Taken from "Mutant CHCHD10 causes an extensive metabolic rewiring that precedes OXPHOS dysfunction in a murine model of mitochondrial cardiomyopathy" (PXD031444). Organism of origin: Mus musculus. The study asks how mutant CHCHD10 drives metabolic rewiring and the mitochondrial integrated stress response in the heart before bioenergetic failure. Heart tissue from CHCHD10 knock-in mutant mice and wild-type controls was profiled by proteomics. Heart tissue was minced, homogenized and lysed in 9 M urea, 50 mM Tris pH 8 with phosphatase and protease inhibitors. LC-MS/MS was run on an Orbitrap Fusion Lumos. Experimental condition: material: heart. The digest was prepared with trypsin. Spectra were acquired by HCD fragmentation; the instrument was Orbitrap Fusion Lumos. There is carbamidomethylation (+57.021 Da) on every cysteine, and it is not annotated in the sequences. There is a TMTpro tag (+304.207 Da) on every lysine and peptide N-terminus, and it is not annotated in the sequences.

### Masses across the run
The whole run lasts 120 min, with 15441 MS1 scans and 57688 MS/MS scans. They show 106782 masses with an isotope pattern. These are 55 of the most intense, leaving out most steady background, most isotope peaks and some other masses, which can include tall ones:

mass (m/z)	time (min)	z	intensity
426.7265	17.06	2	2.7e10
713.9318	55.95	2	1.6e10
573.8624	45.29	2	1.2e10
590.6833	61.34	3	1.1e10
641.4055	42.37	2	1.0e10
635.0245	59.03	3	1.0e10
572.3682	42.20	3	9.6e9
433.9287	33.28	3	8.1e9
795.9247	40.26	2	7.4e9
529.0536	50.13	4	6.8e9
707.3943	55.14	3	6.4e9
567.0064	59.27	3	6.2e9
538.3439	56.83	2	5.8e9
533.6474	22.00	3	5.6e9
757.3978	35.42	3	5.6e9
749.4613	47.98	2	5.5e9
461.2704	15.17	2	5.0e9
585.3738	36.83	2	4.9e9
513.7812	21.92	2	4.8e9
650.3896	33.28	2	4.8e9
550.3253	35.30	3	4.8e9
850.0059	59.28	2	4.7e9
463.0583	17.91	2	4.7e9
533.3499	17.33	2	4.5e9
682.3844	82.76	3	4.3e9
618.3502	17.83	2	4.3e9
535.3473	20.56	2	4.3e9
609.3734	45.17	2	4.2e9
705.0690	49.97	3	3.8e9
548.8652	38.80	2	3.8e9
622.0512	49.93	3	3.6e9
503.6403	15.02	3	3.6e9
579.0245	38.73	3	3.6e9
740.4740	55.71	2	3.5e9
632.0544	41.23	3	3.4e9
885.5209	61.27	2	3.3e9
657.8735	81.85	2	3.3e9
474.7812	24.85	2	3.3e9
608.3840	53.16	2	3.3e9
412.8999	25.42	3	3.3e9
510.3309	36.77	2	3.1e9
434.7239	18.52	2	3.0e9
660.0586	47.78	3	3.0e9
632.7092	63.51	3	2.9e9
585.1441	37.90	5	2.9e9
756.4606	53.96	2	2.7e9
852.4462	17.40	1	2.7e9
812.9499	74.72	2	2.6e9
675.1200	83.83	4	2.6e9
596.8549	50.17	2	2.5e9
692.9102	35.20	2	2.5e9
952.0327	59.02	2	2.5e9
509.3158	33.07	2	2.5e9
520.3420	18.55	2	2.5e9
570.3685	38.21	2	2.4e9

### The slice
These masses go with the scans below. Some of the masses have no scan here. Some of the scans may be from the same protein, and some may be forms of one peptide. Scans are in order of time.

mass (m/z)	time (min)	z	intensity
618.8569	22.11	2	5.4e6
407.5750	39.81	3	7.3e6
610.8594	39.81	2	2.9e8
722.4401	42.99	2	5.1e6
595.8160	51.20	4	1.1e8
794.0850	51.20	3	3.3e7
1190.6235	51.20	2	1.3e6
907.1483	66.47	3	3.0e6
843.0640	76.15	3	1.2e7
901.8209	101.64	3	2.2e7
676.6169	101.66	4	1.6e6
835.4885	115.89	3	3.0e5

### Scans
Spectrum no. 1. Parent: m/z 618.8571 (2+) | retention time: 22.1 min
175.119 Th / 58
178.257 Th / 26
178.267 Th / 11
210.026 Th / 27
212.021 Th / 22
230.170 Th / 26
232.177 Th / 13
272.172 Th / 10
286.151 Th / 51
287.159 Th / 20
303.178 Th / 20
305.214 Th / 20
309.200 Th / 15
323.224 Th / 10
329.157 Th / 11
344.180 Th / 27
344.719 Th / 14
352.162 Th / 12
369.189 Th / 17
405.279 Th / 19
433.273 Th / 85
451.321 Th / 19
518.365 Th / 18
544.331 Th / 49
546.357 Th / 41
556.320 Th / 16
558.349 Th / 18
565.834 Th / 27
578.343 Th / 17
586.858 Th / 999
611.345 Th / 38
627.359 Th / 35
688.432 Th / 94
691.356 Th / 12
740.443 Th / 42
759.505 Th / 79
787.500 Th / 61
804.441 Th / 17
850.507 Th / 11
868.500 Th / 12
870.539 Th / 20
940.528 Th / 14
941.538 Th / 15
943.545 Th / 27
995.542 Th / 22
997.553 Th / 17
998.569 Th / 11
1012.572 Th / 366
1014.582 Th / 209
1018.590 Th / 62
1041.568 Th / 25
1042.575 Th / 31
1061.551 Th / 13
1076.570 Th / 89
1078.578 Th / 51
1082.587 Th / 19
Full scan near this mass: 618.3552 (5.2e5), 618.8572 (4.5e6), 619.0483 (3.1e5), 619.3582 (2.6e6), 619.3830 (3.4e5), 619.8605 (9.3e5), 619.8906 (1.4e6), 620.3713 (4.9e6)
Ranking: {"QIAAVM[+15.9949]QR": "confident, 99%"}
Marked peaks: 175.12 -> y1; 303.18 -> y2; 691.36 -> y6; 804.44 -> y7; 433.27 -> b1; 546.36 -> b2; 688.43 -> b4; 787.50 -> b5; 286.15 -> y2-NH3; 556.32 -> y5-CH4SO; 627.36 -> y6-CH4SO; 740.44 -> y7-CH4SO; 870.54 -> b6-CH4SO; 405.28 -> a1; 518.37 -> a2; 759.51 -> a5; 586.86 -> prec-CH4SO(2+); 305.21 -> intact tag

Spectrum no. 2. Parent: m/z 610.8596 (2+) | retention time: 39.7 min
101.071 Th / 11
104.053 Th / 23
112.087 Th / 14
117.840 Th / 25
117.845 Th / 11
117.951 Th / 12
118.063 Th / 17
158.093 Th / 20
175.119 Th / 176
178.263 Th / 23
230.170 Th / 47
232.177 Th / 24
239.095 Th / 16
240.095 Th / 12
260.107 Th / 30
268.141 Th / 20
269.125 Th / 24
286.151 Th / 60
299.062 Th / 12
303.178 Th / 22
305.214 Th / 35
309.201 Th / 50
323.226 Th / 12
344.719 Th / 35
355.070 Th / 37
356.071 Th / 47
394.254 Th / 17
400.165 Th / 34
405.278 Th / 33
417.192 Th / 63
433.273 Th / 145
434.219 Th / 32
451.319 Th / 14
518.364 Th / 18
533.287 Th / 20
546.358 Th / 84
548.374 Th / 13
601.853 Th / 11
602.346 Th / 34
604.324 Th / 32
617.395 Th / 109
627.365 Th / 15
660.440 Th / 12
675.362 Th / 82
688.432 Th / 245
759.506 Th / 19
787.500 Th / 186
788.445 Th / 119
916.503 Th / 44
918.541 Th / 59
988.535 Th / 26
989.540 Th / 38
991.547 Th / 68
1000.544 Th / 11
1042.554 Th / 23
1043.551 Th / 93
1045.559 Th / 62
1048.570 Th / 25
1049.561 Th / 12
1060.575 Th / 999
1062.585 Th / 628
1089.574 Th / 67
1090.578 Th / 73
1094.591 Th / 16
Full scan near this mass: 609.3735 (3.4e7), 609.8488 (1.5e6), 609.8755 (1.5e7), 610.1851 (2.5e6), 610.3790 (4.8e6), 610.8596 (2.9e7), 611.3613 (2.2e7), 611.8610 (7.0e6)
Compared with scan 1, the neutral mass is about 15.99 Da lighter. The peaks in common include scan 1's b1, b2, b4, b5, y1 and y2. Shifted by that mass: that scan's y6 to 675.36, y7 to 788.45.
Ranking: {"QIAAVMQR": "confident, 99%"}
Marked peaks: 175.12 -> y1; 303.18 -> y2; 434.22 -> y3; 533.29 -> y4; 604.32 -> y5; 675.36 -> y6; 788.45 -> y7; 433.27 -> b1; 546.36 -> b2; 617.40 -> b3; 688.43 -> b4; 787.50 -> b5; 918.54 -> b6; 158.09 -> y1-NH3; 286.15 -> y2-NH3; 417.19 -> y3-NH3; 405.28 -> a1; 518.36 -> a2; 660.44 -> a4; 759.51 -> a5; 601.85 -> prec-H2O(2+); 602.35 -> prec-NH3(2+); 101.07 -> imm. Q; 104.05 -> imm. M; 112.09 -> imm. R-NH3; 305.21 -> intact tag

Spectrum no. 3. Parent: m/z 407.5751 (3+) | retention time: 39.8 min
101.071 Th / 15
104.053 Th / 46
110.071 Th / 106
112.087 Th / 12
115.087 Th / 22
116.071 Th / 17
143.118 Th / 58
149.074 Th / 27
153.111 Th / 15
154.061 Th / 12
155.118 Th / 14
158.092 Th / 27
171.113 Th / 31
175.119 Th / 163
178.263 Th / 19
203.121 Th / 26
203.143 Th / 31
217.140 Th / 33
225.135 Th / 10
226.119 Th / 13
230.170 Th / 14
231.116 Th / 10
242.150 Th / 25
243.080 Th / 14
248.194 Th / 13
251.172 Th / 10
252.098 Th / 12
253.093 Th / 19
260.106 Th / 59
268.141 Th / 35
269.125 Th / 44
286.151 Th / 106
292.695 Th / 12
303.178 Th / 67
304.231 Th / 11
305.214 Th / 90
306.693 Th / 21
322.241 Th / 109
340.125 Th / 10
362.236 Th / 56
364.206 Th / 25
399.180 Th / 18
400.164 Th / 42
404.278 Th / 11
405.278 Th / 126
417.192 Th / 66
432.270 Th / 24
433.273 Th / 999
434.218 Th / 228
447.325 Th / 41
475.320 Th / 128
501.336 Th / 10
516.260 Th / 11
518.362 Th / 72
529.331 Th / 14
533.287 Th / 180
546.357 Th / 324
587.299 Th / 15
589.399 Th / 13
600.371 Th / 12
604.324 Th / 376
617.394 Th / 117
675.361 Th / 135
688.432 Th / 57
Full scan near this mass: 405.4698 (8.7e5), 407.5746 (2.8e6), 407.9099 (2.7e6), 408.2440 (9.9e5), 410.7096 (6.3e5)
The same neutral mass as scan 2, at another charge and at about the same time. The peaks in common include scan 2's b3, b4, y1, y2, y3, y4, y5 and y6.
Ranking: {"QIAAVMQR": "confident, 99%"}
Marked peaks: 175.12 -> y1; 303.18 -> y2; 434.22 -> y3; 533.29 -> y4; 604.32 -> y5; 675.36 -> y6; 433.27 -> b1; 546.36 -> b2; 617.39 -> b3; 688.43 -> b4; 158.09 -> y1-NH3; 286.15 -> y2-NH3; 417.19 -> y3-NH3; 516.26 -> y4-NH3; 587.30 -> y5-NH3; 529.33 -> b2-NH3; 600.37 -> b3-NH3; 405.28 -> a1; 518.36 -> a2; 589.40 -> a3; 143.12 -> internal-AV-CO; 171.11 -> internal-AV; 203.12 -> internal-VM-CO; 231.12 -> internal-VM; 242.15 -> internal-AAV; 260.11 -> internal-MQ; 101.07 -> imm. Q; 104.05 -> imm. M; 112.09 -> imm. R-NH3; 305.21 -> intact tag

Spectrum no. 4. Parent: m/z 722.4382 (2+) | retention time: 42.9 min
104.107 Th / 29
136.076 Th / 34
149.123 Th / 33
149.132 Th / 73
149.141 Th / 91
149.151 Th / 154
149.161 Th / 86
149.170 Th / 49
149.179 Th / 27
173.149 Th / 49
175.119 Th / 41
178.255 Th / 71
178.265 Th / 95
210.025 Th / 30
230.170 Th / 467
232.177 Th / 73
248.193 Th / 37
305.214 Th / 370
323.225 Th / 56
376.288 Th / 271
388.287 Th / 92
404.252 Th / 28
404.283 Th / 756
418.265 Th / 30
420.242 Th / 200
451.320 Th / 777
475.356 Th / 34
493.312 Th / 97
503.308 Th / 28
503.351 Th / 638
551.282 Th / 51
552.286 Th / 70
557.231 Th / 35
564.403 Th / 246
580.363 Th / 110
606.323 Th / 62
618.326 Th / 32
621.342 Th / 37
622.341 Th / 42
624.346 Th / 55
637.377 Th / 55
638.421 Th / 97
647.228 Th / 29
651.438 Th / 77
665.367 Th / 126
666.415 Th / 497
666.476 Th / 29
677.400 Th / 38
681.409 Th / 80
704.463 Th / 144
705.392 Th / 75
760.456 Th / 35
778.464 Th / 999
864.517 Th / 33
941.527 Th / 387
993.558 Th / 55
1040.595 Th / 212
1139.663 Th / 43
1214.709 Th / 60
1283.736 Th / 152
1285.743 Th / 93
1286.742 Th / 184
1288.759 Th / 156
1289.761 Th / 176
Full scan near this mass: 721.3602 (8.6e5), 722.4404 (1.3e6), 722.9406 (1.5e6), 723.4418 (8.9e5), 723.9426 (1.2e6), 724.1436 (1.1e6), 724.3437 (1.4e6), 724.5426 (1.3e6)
Ranking: {"VVYPTEK": "confident, 99%"}
Marked peaks: 451.32 -> y1; 580.36 -> y2; 681.41 -> y3; 778.46 -> y4; 941.53 -> y5; 1040.60 -> y6; 404.28 -> b1; 503.35 -> b2; 666.42 -> b3; 864.52 -> b5; 993.56 -> b6; 760.46 -> y4-H2O; 376.29 -> a1; 475.36 -> a2; 638.42 -> a3; 136.08 -> imm. Y; 305.21 -> intact tag

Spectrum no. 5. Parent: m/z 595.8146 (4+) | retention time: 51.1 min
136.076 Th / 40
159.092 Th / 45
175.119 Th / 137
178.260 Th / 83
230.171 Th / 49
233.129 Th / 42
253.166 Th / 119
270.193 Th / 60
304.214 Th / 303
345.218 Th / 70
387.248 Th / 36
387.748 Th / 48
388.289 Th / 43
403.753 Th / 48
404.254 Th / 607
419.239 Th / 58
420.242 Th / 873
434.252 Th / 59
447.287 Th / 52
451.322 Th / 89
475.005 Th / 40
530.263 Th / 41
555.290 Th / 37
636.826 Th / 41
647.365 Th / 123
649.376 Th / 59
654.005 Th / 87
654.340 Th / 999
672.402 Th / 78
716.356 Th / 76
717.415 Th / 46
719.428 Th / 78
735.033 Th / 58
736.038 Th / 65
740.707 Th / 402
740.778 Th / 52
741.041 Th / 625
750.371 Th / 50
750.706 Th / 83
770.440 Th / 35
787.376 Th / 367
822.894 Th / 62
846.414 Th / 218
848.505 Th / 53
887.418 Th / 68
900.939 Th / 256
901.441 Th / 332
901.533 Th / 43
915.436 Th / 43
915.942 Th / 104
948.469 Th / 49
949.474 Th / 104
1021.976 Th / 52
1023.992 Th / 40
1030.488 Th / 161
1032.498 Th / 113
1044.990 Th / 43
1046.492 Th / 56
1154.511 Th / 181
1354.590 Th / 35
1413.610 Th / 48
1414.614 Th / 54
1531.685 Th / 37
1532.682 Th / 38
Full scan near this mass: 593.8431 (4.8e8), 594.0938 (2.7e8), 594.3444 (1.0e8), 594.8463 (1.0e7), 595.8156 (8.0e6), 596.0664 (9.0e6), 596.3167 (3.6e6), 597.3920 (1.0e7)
Ranking: {"DIRPYCYWDAEKR": "confident, 99%"}
Marked peaks: 175.12 -> y1; 304.21 -> y2(2+); 404.25 -> y4(2+); 716.36 -> y8(2+); 846.41 -> y10(2+); 654.34 -> y12(3+); 420.24 -> b1; 345.22 -> b3(2+); 555.29 -> b6(2+); 636.83 -> b7(2+); 787.38 -> b9(2+); 822.89 -> b10(2+); 887.42 -> b11(2+); 915.94 -> y11-NH3(2+); 672.40 -> b3-NH3; 270.19 -> internal-IR; 136.08 -> imm. Y; 159.09 -> imm. W

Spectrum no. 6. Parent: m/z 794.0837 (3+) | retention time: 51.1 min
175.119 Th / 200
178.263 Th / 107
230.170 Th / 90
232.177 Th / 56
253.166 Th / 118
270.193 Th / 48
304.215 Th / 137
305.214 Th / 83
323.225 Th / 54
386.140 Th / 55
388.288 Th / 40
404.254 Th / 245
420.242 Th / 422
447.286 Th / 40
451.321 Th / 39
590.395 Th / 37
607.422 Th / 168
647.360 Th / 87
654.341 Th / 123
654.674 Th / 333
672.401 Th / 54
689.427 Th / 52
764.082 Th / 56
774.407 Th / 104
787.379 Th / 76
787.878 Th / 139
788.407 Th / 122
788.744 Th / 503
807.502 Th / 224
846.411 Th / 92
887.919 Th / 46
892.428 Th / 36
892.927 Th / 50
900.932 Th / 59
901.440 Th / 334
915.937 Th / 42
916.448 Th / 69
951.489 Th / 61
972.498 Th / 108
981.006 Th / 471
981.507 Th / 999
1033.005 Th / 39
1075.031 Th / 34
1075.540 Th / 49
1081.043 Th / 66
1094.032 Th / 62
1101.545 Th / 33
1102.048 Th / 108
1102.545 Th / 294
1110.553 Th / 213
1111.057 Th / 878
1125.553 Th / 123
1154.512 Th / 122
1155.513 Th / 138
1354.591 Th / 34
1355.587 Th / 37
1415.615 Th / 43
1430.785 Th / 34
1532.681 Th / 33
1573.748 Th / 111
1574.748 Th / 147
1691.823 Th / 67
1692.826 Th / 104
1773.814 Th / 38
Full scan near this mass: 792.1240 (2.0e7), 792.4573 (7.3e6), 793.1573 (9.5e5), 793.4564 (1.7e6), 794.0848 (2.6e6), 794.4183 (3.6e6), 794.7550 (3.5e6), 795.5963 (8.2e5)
Same neutral mass as scan 5, in a different charge state and at about the same time. Shared peaks include that scan's b1, b9(2+), y1, y2(2+), y4(2+), y10(2+) and y12(3+).
Ranking: {"DIRPYCYWDAEKR": "fairly confident, 90%"}
Marked peaks: 175.12 -> y1; 607.42 -> y2; 304.22 -> y2(2+); 807.50 -> y4; 404.25 -> y4(2+); 1691.82 -> y10; 846.41 -> y10(2+); 981.01 -> y12(2+); 654.34 -> y12(3+); 420.24 -> b1; 689.43 -> b3; 1573.75 -> b9; 787.38 -> b9(2+); 1773.81 -> b11; 590.40 -> y2-NH3; 972.50 -> y12-NH3(2+); 672.40 -> b3-NH3; 788.41 -> prec-NH3(3+); 305.21 -> intact tag; 787.88 -> b9(2+) 13C; 981.51 -> y12(2+) 13C; 1574.75 -> b9 13C; 1692.83 -> y10 13C

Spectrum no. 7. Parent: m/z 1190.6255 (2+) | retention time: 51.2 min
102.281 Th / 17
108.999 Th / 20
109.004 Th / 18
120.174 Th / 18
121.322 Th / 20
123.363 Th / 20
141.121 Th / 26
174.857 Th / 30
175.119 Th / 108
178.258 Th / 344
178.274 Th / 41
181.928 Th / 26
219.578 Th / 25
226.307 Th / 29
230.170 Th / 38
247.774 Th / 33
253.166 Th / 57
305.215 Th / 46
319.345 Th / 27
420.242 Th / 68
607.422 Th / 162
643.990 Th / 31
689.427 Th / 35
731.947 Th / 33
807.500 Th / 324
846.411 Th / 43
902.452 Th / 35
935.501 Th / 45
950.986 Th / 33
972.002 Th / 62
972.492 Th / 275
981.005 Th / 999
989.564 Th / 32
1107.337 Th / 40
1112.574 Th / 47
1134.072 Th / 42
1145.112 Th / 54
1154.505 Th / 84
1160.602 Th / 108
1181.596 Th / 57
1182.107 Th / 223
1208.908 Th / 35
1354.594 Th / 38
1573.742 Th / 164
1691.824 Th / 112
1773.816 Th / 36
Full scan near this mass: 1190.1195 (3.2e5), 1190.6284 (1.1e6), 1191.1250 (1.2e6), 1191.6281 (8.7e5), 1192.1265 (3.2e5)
The same neutral mass as scan 5, at another charge and at about the same time. Shared peaks include that scan's b1, y1 and y10(2+).
Ranking: {"DIRPYCYWDAEKR": "fairly confident, 90%"}
Marked peaks: 175.12 -> y1; 607.42 -> y2; 807.50 -> y4; 1691.82 -> y10; 846.41 -> y10(2+); 981.01 -> y12(2+); 420.24 -> b1; 689.43 -> b3; 1573.74 -> b9; 1773.82 -> b11; 972.00 -> y12-H2O(2+); 972.49 -> y12-NH3(2+); 1182.11 -> prec-NH3(2+); 305.22 -> intact tag

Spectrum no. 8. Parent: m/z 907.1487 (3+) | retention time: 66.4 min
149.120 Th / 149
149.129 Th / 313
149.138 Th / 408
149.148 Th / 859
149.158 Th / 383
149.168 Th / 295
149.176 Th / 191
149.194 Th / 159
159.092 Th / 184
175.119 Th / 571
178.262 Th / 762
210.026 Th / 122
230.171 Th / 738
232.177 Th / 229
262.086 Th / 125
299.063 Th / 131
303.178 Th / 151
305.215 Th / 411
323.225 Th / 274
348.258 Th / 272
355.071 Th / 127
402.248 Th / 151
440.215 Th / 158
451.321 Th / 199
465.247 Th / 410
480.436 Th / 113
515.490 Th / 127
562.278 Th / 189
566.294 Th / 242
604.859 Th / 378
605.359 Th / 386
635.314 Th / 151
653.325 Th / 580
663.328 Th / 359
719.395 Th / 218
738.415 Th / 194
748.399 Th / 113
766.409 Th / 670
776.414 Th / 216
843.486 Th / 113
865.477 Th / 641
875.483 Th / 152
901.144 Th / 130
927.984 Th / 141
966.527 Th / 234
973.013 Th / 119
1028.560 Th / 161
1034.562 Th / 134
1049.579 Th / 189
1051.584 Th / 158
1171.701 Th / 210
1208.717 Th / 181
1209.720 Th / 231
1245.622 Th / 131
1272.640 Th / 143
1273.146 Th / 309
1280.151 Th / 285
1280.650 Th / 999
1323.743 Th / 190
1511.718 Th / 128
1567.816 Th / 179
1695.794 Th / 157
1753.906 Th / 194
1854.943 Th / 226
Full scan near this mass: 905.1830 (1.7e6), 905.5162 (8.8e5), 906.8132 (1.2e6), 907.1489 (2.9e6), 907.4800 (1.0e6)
Ranking: {"CTSLVTWENDKLTCVQR via the M+1 peak": "leaning, 70%", "CTSLVTWEN[+0.9840]DKLTCVQR": "doubtful, 25%"}
Marked peaks under the best match: 175.12 -> y1; 303.18 -> y2; 402.25 -> y3; 562.28 -> y4; 663.33 -> y5; 776.41 -> y6; 1208.72 -> y7; 604.86 -> y7(2+); 1323.74 -> y8; 719.40 -> y9(2+); 465.25 -> b1; 566.29 -> b2; 653.33 -> b3; 766.41 -> b4; 865.48 -> b5; 966.53 -> b6; 1028.56 -> b12(2+); 635.31 -> b3-H2O; 748.40 -> b4-H2O; 738.42 -> a4; 901.14 -> prec-NH3(3+); 159.09 -> imm. W; 305.22 -> intact tag; 605.36 -> y7(2+) 13C; 1209.72 -> y7 13C

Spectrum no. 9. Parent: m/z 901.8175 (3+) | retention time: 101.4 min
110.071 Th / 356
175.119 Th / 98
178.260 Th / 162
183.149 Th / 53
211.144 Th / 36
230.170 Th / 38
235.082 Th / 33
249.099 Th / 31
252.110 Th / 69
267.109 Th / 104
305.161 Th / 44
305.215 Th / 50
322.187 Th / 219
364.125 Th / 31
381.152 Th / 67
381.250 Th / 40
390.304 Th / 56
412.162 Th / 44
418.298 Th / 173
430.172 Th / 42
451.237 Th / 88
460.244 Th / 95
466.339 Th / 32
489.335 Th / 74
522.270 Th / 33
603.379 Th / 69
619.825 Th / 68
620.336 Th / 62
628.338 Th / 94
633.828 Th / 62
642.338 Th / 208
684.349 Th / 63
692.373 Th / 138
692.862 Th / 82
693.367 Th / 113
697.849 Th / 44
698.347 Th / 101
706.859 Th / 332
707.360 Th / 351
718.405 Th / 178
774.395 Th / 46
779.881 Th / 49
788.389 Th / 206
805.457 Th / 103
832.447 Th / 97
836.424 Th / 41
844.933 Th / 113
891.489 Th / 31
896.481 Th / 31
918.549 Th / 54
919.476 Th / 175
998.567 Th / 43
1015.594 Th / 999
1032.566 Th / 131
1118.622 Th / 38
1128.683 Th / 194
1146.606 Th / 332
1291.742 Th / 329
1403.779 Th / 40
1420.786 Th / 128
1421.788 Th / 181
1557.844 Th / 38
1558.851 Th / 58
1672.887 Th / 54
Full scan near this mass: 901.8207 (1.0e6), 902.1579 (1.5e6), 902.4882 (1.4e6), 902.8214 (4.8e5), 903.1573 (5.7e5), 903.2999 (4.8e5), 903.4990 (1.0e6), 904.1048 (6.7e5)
Ranking: {"IANDNSLNHEYLPILGLAEFR": "confident, 99%"}
Marked peaks: 175.12 -> y1; 322.19 -> y2; 522.27 -> y4; 692.37 -> y6; 805.46 -> y7; 918.55 -> y8; 1015.59 -> y9; 1128.68 -> y10; 1291.74 -> y11; 1420.79 -> y12; 1557.84 -> y13; 418.30 -> b1; 489.34 -> b2; 603.38 -> b3; 718.41 -> b4; 832.45 -> b5; 919.48 -> b6; 1032.57 -> b7; 1146.61 -> b8; 642.34 -> b9(2+); 706.86 -> b10(2+); 788.39 -> b11(2+); 844.93 -> b12(2+); 305.16 -> y2-NH3; 998.57 -> y9-NH3; 633.83 -> b9-NH3(2+); 697.85 -> b10-H2O(2+); 698.35 -> b10-NH3(2+); 779.88 -> b11-NH3(2+); 836.42 -> b12-NH3(2+); 390.30 -> a1; 891.49 -> a6; 183.15 -> internal-LP-CO; 211.14 -> internal-LP; 249.10 -> internal-HE-H2O; 252.11 -> internal-NH; 267.11 -> internal-HE; 381.15 -> internal-NHE; 381.25 -> internal-PILG; 412.16 -> internal-HEY-H2O; 430.17 -> internal-HEY; 110.07 -> imm. H; 305.22 -> intact tag; 707.36 -> b10(2+) 13C; 1421.79 -> y12 13C; 1558.85 -> y13 13C

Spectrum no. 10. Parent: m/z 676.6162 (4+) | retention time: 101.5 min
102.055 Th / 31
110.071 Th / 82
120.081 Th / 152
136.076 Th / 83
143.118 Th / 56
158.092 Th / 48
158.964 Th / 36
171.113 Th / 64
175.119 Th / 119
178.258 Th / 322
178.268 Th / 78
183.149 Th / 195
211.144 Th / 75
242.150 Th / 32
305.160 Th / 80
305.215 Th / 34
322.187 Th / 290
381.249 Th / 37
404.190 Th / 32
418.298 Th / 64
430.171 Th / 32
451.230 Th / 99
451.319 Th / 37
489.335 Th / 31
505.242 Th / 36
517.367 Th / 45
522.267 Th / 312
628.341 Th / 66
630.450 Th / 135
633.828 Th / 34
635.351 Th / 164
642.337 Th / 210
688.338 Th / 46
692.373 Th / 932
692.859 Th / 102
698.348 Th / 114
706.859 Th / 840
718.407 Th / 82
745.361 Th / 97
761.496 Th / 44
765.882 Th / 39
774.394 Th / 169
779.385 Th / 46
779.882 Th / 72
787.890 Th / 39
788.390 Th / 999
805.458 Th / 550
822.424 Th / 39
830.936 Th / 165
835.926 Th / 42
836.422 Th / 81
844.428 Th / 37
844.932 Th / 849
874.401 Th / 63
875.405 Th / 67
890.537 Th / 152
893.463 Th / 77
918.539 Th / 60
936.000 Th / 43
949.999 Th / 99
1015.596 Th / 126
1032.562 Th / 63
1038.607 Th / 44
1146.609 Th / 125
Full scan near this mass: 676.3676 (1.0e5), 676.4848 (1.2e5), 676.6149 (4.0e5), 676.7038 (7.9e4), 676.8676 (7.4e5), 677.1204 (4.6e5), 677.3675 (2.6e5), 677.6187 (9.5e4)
The same neutral mass as scan 9, at another charge and at about the same time. Recurring here: scan 9's b12(2+), y1, y2, y4, y6, y7, y8 and y9.
Ranking: {"IANDNSLNHEYLPILGLAEFR": "confident, 99%"}
Marked peaks: 175.12 -> y1; 322.19 -> y2; 451.23 -> y3; 522.27 -> y4; 635.35 -> y5; 692.37 -> y6; 805.46 -> y7; 918.54 -> y8; 1015.60 -> y9; 418.30 -> b1; 489.34 -> b2; 718.41 -> b4; 1032.56 -> b7; 1146.61 -> b8; 642.34 -> b9(2+); 706.86 -> b10(2+); 788.39 -> b11(2+); 844.93 -> b12(2+); 893.46 -> b13(2+); 950.00 -> b14(2+); 158.09 -> y1-NH3; 305.16 -> y2-NH3; 505.24 -> y4-NH3; 633.83 -> b9-NH3(2+); 698.35 -> b10-NH3(2+); 779.39 -> b11-H2O(2+); 779.88 -> b11-NH3(2+); 835.93 -> b12-H2O(2+); 836.42 -> b12-NH3(2+); 143.12 -> internal-LG-CO; 171.11 -> internal-LG; 183.15 -> internal-LP-CO; 211.14 -> internal-LP; 242.15 -> internal-GLA; 381.25 -> internal-PILG; 430.17 -> internal-HEY; 102.06 -> imm. E; 110.07 -> imm. H; 120.08 -> imm. F; 136.08 -> imm. Y; 305.22 -> intact tag

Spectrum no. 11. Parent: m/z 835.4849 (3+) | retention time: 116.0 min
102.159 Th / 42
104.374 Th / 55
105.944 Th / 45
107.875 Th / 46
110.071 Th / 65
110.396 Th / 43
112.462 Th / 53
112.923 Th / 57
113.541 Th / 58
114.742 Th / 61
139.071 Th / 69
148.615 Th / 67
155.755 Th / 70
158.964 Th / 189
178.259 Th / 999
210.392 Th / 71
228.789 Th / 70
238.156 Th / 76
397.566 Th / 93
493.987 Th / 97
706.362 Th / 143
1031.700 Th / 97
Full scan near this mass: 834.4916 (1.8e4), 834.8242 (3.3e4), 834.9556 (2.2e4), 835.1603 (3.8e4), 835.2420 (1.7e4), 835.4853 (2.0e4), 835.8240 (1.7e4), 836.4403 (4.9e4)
Ranking: unidentified

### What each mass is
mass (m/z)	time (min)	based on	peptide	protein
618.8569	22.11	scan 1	QIAAVM[+15.9949]QR	Got1
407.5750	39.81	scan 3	QIAAVMQR	Got1
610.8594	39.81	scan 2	QIAAVMQR	Got1
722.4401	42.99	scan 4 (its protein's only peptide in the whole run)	VVYPTEK	Nebl (rests on one peptide)
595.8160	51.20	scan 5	DIRPYCYWDAEKR	Got1
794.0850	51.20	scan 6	DIRPYCYWDAEKR	Got1
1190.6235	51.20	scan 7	DIRPYCYWDAEKR	Got1
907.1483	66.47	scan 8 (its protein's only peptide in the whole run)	CTSLVTWENDKLTCVQR via the M+1 peak (uncertain)	Rbp7 (rests on one peptide)
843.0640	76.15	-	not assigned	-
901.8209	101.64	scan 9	IANDNSLNHEYLPILGLAEFR	Got1
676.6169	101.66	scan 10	IANDNSLNHEYLPILGLAEFR	Got1
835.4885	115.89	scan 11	not assigned	-

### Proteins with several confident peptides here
- Scans 1, 2, 3, 5, 6, 7, 9 and 10: 3 peptides of Aspartate aminotransferase, cytoplasmic (Got1, P05201). These scans cover residues 61-81, 155-167 and 208-215 of its 413 residues.